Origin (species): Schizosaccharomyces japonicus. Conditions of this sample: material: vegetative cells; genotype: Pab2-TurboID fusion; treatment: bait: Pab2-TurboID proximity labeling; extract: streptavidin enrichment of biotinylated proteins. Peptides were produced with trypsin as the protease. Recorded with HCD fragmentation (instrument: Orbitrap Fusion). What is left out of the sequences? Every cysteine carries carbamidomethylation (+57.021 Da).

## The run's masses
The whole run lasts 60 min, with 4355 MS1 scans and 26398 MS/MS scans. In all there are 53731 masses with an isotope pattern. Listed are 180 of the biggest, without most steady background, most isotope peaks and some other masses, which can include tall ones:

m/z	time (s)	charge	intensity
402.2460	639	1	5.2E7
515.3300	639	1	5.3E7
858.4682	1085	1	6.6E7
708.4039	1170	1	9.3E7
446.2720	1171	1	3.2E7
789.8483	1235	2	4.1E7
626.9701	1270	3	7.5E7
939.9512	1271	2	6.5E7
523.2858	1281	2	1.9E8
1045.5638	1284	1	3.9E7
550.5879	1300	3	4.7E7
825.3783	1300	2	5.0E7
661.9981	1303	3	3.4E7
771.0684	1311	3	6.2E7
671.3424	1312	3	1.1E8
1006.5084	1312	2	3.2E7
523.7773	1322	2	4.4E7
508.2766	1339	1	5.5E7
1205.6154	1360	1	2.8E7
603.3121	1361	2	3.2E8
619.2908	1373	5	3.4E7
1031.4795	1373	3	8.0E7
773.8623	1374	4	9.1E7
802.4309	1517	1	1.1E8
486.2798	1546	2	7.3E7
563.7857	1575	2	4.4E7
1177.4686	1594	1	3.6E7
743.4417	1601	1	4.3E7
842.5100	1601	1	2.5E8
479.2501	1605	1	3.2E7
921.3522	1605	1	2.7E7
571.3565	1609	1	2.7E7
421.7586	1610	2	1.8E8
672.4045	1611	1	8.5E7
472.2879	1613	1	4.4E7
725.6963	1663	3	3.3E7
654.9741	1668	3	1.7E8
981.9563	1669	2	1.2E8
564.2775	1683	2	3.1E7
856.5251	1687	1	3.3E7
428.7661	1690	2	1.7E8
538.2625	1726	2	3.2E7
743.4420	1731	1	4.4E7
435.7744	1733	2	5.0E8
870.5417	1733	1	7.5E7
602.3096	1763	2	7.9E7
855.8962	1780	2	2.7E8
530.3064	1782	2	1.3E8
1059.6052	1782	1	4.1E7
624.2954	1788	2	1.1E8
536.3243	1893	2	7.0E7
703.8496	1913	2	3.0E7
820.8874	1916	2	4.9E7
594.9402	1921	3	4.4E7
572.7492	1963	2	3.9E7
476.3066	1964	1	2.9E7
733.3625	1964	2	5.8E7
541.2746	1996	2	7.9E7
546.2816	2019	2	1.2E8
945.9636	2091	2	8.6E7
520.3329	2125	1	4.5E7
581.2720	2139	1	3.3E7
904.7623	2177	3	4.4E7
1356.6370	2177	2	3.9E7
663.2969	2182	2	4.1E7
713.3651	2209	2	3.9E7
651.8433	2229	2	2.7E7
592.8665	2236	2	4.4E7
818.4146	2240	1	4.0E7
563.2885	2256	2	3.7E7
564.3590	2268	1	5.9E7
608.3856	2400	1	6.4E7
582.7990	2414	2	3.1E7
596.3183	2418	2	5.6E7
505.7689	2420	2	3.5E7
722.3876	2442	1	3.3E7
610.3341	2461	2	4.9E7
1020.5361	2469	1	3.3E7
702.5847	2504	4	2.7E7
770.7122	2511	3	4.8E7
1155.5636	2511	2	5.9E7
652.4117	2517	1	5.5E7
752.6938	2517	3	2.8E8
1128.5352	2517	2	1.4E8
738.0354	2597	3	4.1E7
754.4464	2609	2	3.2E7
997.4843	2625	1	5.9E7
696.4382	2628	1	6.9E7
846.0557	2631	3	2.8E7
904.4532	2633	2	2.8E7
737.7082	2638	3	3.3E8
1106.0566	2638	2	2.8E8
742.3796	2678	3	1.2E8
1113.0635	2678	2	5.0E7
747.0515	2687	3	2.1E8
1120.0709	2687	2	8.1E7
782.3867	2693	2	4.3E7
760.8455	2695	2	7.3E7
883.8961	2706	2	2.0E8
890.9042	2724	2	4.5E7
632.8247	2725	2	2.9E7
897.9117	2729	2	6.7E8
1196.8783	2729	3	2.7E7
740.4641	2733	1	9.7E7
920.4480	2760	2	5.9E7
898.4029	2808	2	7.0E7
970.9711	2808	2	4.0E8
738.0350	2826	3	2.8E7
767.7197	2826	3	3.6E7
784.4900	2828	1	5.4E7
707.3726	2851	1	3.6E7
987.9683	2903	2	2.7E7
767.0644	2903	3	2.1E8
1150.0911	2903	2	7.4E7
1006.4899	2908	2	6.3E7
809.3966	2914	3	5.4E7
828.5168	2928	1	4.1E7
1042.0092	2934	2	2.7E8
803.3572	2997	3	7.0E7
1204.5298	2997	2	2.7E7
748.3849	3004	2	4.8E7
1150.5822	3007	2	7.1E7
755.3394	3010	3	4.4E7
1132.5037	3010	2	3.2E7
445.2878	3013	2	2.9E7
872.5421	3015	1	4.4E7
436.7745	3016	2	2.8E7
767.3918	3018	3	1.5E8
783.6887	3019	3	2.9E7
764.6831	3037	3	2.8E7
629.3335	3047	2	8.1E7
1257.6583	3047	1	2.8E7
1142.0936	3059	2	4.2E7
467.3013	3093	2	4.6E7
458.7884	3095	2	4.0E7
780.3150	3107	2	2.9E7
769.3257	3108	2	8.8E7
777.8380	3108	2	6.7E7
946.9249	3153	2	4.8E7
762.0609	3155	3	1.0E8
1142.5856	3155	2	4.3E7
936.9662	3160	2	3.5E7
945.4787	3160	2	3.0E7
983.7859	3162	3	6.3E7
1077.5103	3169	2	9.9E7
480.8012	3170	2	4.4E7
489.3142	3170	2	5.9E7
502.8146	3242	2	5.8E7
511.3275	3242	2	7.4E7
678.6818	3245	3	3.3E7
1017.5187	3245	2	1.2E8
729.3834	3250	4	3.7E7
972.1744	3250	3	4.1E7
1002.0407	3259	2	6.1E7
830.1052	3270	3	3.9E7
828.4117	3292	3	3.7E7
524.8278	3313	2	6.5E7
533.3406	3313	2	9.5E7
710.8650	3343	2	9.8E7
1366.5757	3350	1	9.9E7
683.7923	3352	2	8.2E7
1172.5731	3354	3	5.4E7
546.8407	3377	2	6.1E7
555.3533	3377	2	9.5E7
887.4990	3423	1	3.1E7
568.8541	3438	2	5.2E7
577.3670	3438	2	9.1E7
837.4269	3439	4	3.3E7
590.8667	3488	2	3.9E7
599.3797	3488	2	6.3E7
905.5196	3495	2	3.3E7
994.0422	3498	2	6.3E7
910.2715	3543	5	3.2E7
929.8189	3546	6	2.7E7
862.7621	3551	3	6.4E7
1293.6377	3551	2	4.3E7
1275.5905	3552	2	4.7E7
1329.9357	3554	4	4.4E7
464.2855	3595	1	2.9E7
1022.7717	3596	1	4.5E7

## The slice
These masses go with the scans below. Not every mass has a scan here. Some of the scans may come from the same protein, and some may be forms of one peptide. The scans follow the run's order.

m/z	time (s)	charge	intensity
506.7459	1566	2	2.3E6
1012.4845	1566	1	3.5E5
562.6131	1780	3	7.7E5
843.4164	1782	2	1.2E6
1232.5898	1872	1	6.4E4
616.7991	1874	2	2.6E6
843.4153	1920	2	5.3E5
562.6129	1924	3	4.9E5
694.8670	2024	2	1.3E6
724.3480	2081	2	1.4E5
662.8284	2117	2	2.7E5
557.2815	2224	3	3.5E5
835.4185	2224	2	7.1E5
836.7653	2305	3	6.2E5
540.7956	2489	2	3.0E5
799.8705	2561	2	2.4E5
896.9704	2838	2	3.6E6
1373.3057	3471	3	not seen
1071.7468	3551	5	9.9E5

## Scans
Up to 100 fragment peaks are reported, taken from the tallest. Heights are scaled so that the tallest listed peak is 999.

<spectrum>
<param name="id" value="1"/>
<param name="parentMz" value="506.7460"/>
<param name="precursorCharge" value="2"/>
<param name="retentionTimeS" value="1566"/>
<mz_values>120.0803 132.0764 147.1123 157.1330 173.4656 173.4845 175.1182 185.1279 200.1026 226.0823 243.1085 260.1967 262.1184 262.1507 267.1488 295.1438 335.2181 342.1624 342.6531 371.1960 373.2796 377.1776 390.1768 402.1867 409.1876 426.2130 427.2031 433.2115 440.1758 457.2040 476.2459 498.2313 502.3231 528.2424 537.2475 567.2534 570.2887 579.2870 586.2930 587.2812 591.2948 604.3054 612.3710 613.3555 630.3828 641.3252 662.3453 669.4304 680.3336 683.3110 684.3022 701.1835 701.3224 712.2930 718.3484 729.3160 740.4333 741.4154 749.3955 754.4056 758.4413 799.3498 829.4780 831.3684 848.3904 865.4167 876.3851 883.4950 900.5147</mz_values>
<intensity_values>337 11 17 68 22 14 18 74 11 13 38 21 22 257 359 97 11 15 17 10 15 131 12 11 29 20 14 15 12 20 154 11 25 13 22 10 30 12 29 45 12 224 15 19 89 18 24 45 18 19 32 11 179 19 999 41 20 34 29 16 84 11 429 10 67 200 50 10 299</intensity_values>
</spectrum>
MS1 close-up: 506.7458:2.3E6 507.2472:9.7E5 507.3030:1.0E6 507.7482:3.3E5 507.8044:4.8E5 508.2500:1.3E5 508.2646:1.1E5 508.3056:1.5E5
Assignment: FFNQVDSR (99%)
From: RNA polymerase II degradation factor 1 (def1, B6K1K5)
Identified fragments: y1 (175.12) | y2 (262.15) | y3 (377.18) | y4 (476.25) | y5 (604.31) | y6 (718.35) | y7 (865.42) | y7^2 (433.21) | b2 (295.14) | b3 (409.19) | b4 (537.25) | y5-H2O (586.29) | y5-NH3 (587.28) | y6-NH3 (701.32) | y7-NH3 (848.39) | a2 (267.15) | p-NH3^2 (498.23) | int. NQ (243.11) | int. FN (262.12) | int. FNQ (390.18) | int. NQVD (457.20) | imm F (120.08)
Likely interfering peptide: IAAQQEILK, charge 2, m/z 507.30; its peaks: y1 (147.11) | b2 (185.13) | y2 (260.20) | y3 (373.28) | y4 (502.32) | y5 (630.38) | b6 (641.33) | b7 (754.41) | y6 (758.44) | y7 (829.48) | y8 (900.51)

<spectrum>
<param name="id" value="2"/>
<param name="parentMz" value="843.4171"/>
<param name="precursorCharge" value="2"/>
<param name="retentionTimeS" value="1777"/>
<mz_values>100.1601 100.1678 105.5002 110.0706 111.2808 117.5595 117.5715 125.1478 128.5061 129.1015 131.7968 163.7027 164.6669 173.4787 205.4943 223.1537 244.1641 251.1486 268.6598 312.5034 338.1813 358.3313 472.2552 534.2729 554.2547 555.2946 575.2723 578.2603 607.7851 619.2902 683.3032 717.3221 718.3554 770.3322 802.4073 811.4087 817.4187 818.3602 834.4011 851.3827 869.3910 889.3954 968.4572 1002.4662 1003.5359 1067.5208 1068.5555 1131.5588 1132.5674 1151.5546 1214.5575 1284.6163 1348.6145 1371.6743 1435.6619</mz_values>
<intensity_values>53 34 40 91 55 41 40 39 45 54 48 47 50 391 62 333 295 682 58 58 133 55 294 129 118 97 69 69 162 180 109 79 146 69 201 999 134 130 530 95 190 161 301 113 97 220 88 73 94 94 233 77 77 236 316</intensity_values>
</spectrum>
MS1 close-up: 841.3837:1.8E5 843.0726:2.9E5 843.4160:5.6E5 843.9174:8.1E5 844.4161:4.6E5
Assignment: HLSSEESVVVM[Oxidation]PMPK (99%)
From: RNA polymerase II degradation factor 1 (def1, B6K1K5)
Identified fragments: y2 (244.16) | y4 (472.26) | y5 (619.29) | y6 (718.36) | y7 (817.42) | y9 (1003.54) | y10 (1132.57) | y12 (1348.61) | y13 (1435.66) | b2 (251.15) | b3 (338.18) | b5 (554.25) | b6 (683.30) | b7 (770.33) | b8 (869.39) | b9 (968.46) | b10 (1067.52) | b10^2 (534.27) | b11 (1214.56) | b11^2 (607.79) | y1-H2O (129.10) | y5-CH4SO (555.29) | y13-CH4SO (1371.67) | b8-H2O (851.38) | a2 (223.15) | p-CH4SO^2 (811.41) | p-H2O^2 (834.40) | imm H (110.07)

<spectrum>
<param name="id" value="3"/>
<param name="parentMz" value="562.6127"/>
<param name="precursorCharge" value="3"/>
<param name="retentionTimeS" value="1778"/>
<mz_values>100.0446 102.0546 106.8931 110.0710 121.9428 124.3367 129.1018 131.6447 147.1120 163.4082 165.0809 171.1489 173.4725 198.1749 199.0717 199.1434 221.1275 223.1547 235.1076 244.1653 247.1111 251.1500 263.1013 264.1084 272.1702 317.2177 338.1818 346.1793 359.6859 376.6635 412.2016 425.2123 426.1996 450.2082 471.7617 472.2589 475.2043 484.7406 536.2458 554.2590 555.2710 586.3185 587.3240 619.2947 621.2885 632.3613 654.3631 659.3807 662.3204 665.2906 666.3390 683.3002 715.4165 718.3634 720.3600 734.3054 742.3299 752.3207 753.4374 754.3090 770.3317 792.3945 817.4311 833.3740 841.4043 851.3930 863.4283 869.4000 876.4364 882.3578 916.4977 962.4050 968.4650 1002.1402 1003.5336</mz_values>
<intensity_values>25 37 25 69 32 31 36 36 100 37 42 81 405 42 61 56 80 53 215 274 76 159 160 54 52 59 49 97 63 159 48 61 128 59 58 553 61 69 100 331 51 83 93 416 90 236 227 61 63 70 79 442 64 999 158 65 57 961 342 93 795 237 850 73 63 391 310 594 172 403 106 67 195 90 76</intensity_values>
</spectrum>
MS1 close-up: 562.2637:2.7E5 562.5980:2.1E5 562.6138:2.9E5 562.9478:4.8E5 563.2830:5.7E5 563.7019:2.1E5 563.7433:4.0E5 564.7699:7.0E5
Same neutral mass as scan 2, in a different charge state and at about the same time. The peaks in common include that scan's b8, b9, y2, y4, y5, y6, y7 and y9.
Assignment: HLSSEESVVVM[Oxidation]PMPK (98%)
From: RNA polymerase II degradation factor 1 (def1, B6K1K5)
Identified fragments: y1 (147.11) | y2 (244.17) | y4 (472.26) | y5 (619.29) | y6 (718.36) | y6^2 (359.69) | y7 (817.43) | y8 (916.50) | y9 (1003.53) | b2 (251.15) | b3 (338.18) | b4 (425.21) | b5 (554.26) | b6 (683.30) | b7 (770.33) | b8 (869.40) | b9 (968.47) | b9^2 (484.74) | y1-H2O (129.10) | y6-CH4SO (654.36) | y7-CH4SO (753.44) | b5-H2O (536.25) | b6-H2O (665.29) | b7-H2O (752.32) | b7-H2O^2 (376.66) | b8-H2O (851.39) | b8-H2O^2 (426.20) | a2 (223.15) | a8 (841.40) | int. VV-CO (171.15) | int. VV (199.14) | int. VM[Oxidation] (247.11) | int. VVM[Oxidation] (346.18) | int. VM[Oxidation]PM (475.20) | imm E (102.05) | imm H (110.07)

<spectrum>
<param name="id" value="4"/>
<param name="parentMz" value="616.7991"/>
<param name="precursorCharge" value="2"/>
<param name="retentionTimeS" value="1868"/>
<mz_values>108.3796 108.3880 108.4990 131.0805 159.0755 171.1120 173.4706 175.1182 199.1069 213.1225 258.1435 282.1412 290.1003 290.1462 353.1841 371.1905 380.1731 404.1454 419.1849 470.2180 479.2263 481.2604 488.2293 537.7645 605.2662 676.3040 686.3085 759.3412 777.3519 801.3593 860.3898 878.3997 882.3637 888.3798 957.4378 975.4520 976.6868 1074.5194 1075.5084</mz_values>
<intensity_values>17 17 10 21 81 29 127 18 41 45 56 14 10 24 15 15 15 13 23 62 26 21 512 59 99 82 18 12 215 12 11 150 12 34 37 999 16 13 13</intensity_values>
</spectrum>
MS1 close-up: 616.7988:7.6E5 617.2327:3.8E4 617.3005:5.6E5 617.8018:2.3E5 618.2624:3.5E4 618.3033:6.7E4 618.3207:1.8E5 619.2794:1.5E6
Assignment: SAVPTTAWEDR (99%)
From: RNA polymerase II degradation factor 1 (def1, B6K1K5)
Identified fragments: y1 (175.12) | y2 (290.15) | y3 (419.18) | y4 (605.27) | y5 (676.30) | y6 (777.35) | y7 (878.40) | y8 (975.45) | y8^2 (488.23) | y9 (1074.52) | y9^2 (537.76) | b2 (159.08) | b3 (258.14) | y6-H2O (759.34) | y6-H2O^2 (380.17) | y7-H2O (860.39) | y8-H2O (957.44) | y8-H2O^2 (479.23) | a2 (131.08) | int. AV (171.11) | int. PT (199.11) | int. PTTA (371.19) | int. PTTAWE (686.31)

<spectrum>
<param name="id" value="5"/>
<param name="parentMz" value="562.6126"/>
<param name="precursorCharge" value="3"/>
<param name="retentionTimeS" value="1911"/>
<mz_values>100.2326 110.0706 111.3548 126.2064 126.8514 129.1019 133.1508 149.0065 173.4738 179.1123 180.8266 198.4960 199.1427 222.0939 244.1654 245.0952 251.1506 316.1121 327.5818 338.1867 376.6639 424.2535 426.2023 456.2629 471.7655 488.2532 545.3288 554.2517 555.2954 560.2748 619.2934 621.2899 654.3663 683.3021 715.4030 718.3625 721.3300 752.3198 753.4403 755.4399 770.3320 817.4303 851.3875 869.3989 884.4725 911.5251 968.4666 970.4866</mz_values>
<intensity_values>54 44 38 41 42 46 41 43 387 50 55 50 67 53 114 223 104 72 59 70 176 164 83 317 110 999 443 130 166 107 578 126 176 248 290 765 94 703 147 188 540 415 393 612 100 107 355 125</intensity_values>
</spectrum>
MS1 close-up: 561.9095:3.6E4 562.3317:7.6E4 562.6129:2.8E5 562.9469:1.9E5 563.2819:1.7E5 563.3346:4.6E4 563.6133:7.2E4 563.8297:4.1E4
The same precursor as scan 3, but 2 min later. A modification may sit on another residue here, which would move the fragments between the two sites. Recurring here: scan 3's b6, b7, b8, b9, y2, y5, y6 and y7.
Assignment: HLSSEESVVVMPM[Oxidation]PK (99%)
From: RNA polymerase II degradation factor 1 (def1, B6K1K5)
Identified fragments: y2 (244.17) | y4 (488.25) | y5 (619.29) | y6 (718.36) | y7 (817.43) | b2 (251.15) | b5 (554.25) | b6 (683.30) | b7 (770.33) | b8 (869.40) | b9 (968.47) | y1-H2O (129.10) | y4-CH4SO (424.25) | y5-CH4SO (555.30) | y6-CH4SO (654.37) | b7-H2O (752.32) | b7-H2O^2 (376.66) | b8-H2O (851.39) | b8-H2O^2 (426.20) | int. VV (199.14) | int. PM[Oxidation] (245.10) | imm H (110.07)

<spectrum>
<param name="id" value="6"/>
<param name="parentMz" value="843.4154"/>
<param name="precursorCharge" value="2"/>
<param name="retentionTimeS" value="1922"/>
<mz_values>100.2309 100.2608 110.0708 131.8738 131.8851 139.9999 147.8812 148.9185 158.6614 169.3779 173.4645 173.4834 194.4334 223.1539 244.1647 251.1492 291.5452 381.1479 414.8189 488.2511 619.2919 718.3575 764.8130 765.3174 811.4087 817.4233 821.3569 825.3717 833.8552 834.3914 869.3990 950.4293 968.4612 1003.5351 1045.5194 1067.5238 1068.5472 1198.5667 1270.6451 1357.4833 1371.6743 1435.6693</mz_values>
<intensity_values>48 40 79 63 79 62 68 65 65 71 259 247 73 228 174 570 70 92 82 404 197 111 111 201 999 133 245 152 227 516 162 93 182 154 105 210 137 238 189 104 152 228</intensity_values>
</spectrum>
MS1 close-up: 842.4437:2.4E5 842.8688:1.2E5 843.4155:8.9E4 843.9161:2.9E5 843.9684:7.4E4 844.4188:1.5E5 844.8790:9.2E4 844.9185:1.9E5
The same neutral mass as scan 3, in a different charge state, but 2 min later. A modification may sit on another residue here, which would move the fragments between the two sites. The peaks in common include scan 3's b2, b8, b9, y2, y5, y6, y7 and y9.
Assignment: HLSSEESVVVMPM[Oxidation]PK (99%)
From: RNA polymerase II degradation factor 1 (def1, B6K1K5)
Identified fragments: y2 (244.16) | y4 (488.25) | y5 (619.29) | y6 (718.36) | y7 (817.42) | y9 (1003.54) | y13 (1435.67) | b2 (251.15) | b8 (869.40) | b9 (968.46) | b10 (1067.52) | b11 (1198.57) | y13-CH4SO (1371.67) | a2 (223.15) | p-CH4SO^2 (811.41) | p-H2O^2 (834.39) | imm H (110.07)

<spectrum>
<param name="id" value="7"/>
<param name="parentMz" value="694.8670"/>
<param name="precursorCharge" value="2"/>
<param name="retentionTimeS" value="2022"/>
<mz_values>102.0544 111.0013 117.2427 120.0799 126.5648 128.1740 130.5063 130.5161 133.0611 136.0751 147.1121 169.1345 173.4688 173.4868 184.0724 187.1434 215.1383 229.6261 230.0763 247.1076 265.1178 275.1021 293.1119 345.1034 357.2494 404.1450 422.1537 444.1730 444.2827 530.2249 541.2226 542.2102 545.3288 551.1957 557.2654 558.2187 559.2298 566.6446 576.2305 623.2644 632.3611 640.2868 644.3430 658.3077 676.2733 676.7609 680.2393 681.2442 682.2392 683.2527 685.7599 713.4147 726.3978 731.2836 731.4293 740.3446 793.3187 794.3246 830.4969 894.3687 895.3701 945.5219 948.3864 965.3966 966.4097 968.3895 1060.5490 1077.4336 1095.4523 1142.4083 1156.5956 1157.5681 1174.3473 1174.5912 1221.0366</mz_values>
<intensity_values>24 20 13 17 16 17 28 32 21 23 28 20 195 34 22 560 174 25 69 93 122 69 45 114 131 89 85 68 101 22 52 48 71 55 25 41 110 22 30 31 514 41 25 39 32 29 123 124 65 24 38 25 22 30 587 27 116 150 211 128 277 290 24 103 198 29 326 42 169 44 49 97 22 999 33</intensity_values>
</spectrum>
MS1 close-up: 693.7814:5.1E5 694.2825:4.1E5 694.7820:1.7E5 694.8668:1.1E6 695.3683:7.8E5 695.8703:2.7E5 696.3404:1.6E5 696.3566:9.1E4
Assignment: TLNDDVVSTSPIK (99%)
From: RNA polymerase II degradation factor 1 (def1, B6K1K5)
Identified fragments: y1 (147.11) | y3 (357.25) | y4 (444.28) | y5 (545.33) | y6 (632.36) | y7 (731.43) | y8 (830.50) | y9 (945.52) | y10 (1060.55) | y11 (1174.59) | y12^2 (644.34) | b2 (215.14) | b5 (559.23) | b6 (658.31) | y7-H2O (713.41) | y11-H2O (1156.60) | y11-NH3 (1157.57) | b5-H2O (541.22) | b5-NH3 (542.21) | b6-H2O (640.29) | b7-NH3 (740.34) | a2 (187.14) | int. ND (230.08) | int. NDD (345.10) | int. NDDV (444.17)

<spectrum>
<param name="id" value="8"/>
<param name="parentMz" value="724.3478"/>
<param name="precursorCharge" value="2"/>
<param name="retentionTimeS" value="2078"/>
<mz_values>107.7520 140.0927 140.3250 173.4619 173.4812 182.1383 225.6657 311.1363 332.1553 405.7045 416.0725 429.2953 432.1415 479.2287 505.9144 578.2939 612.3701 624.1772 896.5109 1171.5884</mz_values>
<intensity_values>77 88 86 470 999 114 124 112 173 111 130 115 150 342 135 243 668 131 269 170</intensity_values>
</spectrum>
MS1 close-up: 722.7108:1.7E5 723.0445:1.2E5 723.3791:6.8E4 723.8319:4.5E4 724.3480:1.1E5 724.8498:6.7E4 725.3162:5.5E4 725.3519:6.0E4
Assignment: FEDCGGGIPSPAIK (60%)
From: Ribosome biogenesis ATPase (SJAG_03534, B6K4H3), if the peptide is right
Identified fragments: y6 (612.37) | y10 (896.51) | y12 (1171.59)

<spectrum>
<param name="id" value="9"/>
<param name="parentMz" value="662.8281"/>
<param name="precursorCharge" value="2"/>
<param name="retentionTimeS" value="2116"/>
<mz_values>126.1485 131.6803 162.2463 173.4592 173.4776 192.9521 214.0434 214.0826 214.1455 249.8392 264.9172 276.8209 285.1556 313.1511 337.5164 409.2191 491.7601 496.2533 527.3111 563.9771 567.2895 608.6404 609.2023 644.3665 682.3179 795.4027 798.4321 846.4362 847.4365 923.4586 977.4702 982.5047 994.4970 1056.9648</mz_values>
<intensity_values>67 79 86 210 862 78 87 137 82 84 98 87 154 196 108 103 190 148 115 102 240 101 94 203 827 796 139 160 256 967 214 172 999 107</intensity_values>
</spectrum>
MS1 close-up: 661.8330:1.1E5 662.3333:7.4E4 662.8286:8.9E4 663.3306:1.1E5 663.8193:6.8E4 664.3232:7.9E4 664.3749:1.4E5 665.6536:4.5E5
Assignment: SGSVAQLDASFSR (99%)
From: ARF GTPase activating protein (glo3, B6K6Q3)
Identified fragments: y3 (409.22) | y4 (496.25) | y5 (567.29) | y6 (682.32) | y7 (795.40) | y8 (923.46) | y9 (994.50) | y9-NH3 (977.47) | b3-H2O (214.08) | b4-H2O (313.15)

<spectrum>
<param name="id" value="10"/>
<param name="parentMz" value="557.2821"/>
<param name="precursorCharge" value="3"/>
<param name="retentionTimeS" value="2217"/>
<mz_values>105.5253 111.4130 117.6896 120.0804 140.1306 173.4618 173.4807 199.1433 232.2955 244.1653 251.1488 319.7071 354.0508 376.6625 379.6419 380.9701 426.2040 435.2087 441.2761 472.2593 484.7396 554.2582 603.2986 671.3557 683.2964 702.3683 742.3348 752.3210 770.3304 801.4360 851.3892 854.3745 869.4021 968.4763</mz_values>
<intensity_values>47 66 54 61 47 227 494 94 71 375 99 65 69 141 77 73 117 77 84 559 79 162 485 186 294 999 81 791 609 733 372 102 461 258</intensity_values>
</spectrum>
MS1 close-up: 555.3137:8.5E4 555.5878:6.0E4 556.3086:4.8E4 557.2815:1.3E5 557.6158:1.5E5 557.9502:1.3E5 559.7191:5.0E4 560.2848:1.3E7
Against scan 5, the neutral mass is about 15.99 Da lighter. Shared peaks include that scan's b2, b5, b6, b7, b8, b9 and y2. Shifted by that mass: scan 5's y4 to 472.26, y5 to 603.30, y6 to 702.37, y7 to 801.44.
Assignment: HLSSEESVVVMPMPK (99%)
From: RNA polymerase II degradation factor 1 (def1, B6K1K5)
Identified fragments: y2 (244.17) | y4 (472.26) | y5 (603.30) | y6 (702.37) | y7 (801.44) | b2 (251.15) | b5 (554.26) | b6 (683.30) | b7 (770.33) | b8 (869.40) | b8^2 (435.21) | b9 (968.48) | b9^2 (484.74) | b7-H2O (752.32) | b7-H2O^2 (376.66) | b8-H2O (851.39) | b8-H2O^2 (426.20) | a7 (742.33) | int. VV (199.14)

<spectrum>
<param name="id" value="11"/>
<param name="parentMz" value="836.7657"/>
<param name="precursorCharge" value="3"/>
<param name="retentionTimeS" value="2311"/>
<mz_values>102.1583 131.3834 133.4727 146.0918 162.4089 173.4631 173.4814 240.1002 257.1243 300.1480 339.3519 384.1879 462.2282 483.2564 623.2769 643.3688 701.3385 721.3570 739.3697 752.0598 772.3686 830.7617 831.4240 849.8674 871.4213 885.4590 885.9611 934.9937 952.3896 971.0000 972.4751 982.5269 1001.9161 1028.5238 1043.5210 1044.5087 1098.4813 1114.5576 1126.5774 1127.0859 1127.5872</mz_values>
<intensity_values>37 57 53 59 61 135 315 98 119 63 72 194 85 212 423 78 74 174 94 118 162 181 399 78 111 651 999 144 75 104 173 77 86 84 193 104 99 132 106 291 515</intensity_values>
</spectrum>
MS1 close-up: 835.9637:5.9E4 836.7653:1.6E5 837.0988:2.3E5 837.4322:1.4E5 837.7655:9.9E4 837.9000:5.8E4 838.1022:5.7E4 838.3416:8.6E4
Assignment: QQPTNAVPVSSVSVAATVASHSNTR (90%)
From: RNA polymerase II degradation factor 1 (def1, B6K1K5)
Identified fragments: y6 (701.34) | y7 (772.37) | y9 (972.48) | y10 (1043.52) | y11 (1114.56) | y18^2 (885.46) | y19^2 (934.99) | y23^2 (1126.58) | b2 (257.12) | b7 (739.37) | b2-NH3 (240.10) | b6-NH3 (623.28) | b7-H2O (721.36) | p-H2O^3 (830.76) | int. PTNA (384.19) | int. PTNAV (483.26) | y18^2 isotope (885.96)

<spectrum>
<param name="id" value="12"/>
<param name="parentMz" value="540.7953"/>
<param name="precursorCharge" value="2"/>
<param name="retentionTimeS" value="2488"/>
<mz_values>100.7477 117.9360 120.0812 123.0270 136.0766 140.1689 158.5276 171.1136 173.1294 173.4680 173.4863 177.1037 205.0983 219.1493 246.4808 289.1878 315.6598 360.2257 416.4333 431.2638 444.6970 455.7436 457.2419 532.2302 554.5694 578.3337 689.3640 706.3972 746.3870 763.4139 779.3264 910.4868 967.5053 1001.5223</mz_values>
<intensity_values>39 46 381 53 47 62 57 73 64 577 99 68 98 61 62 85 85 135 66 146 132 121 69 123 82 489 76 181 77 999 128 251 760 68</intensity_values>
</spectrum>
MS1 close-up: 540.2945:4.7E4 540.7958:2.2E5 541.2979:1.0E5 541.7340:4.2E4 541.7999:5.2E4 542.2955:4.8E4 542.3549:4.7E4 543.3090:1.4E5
Assignment: LGFGQFAAAAK (99%)
From: ARF GTPase activating protein (glo3, B6K6Q3)
Identified fragments: y3 (289.19) | y4 (360.23) | y5 (431.26) | y6 (578.33) | y7 (706.40) | y8 (763.41) | y9 (910.49) | y9^2 (455.74) | y10 (967.51) | b2 (171.11) | y7-NH3 (689.36) | y8-NH3 (746.39) | int. GF-CO (177.10) | int. GF (205.10) | imm F (120.08)

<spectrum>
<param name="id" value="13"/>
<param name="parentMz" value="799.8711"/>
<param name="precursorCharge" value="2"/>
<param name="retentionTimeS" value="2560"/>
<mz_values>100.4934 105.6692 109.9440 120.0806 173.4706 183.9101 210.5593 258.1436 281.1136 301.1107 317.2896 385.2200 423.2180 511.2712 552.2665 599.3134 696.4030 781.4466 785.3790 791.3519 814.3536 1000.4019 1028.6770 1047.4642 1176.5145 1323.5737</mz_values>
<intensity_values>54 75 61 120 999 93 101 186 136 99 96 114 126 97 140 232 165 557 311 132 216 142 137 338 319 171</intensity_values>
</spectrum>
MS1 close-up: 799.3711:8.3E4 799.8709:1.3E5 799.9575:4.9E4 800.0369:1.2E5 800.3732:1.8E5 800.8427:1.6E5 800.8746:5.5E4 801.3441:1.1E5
Assignment: RLDVDADFDEFEK (99%)
From: ARF GTPase activating protein (glo3, B6K6Q3)
Identified fragments: y3 (423.22) | y4 (552.27) | y6 (814.35) | b3 (385.22) | b5 (599.31) | b7 (785.38) | b9 (1047.46) | b10 (1176.51) | b11 (1323.57) | y2-H2O (258.14) | p-NH3^2 (791.35) | imm F (120.08)

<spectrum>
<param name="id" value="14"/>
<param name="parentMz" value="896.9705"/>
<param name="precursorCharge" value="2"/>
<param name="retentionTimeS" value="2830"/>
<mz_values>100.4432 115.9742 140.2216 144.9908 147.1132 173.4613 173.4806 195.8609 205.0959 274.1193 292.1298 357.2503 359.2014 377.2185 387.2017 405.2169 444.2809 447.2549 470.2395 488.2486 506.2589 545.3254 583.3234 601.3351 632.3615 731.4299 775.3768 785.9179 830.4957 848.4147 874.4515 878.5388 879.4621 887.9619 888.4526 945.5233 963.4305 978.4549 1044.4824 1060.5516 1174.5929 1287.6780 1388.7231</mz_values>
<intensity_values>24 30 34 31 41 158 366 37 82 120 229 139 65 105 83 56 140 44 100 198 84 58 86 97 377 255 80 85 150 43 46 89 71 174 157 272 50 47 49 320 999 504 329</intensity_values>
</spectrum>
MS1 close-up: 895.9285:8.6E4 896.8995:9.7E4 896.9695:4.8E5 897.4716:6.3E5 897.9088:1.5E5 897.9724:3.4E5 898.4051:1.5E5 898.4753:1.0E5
Relative to scan 7, this peptide measures about 404.21 Da heavier. The peaks in common include that scan's y4, y5, y6, y7, y8, y9, y10 and y11. Shifted by that mass: scan 7's b5 to 963.43 (b9 here).
Assignment: FGSLTLNDDVVSTSPIK (99%)
From: RNA polymerase II degradation factor 1 (def1, B6K1K5)
Identified fragments: y1 (147.11) | y3 (357.25) | y4 (444.28) | y5 (545.33) | y6 (632.36) | y7 (731.43) | y8 (830.50) | y9 (945.52) | y10 (1060.55) | y11 (1174.59) | y12 (1287.68) | y13 (1388.72) | b2 (205.10) | b3 (292.13) | b4 (405.22) | b5 (506.26) | b8 (848.41) | b9 (963.43) | y15-H2O^2 (785.92) | b3-H2O (274.12) | b4-H2O (387.20) | b5-H2O (488.25) | b6-H2O (601.34) | a4 (377.22) | p-H2O^2 (887.96) | p-NH3^2 (888.45)

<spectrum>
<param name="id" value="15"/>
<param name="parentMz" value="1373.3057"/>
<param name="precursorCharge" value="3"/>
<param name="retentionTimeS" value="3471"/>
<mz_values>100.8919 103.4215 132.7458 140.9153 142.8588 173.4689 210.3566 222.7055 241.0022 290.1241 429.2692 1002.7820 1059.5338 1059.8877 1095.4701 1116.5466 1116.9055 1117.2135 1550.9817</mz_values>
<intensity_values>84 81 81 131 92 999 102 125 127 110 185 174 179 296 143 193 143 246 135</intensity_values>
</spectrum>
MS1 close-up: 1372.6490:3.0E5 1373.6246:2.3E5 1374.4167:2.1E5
Assignment: no reliable match

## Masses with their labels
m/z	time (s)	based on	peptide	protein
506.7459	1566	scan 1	FFNQVDSR	def1
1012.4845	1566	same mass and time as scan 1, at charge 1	FFNQVDSR	def1
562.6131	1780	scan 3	HLSSEESVVVM[Oxidation]PMPK	def1
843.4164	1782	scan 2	HLSSEESVVVM[Oxidation]PMPK	def1
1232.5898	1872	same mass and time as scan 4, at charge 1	SAVPTTAWEDR	def1
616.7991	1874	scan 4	SAVPTTAWEDR	def1
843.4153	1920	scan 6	HLSSEESVVVMPM[Oxidation]PK	def1
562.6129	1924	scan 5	HLSSEESVVVMPM[Oxidation]PK	def1
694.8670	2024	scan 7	TLNDDVVSTSPIK	def1
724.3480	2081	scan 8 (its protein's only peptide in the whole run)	FEDCGGGIPSPAIK (uncertain)	Ribosome biogenesis ATPase (B6K4H3), if the peptide is right (rests on one peptide)
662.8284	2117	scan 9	SGSVAQLDASFSR	glo3
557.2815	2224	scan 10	HLSSEESVVVMPMPK	def1
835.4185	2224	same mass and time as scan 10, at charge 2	HLSSEESVVVMPMPK	def1
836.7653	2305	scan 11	QQPTNAVPVSSVSVAATVASHSNTR	def1
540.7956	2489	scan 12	LGFGQFAAAAK	glo3
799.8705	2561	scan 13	RLDVDADFDEFEK	glo3
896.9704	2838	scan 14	FGSLTLNDDVVSTSPIK	def1
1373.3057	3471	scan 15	no label	-
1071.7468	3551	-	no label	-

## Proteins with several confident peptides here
- Scans 1, 2, 3, 4, 5, 6, 7, 10, 11 and 14: 6 peptides of RNA polymerase II degradation factor 1 (def1, B6K1K5). These scans cover residues 372-386, 397-413, 433-443, 452-476 and 574-581 of its 885 residues.
- Scans 9, 12 and 13: 3 peptides of ARF GTPase activating protein (glo3, B6K6Q3). These scans cover residues 257-269 and 338-361 of its 495 residues.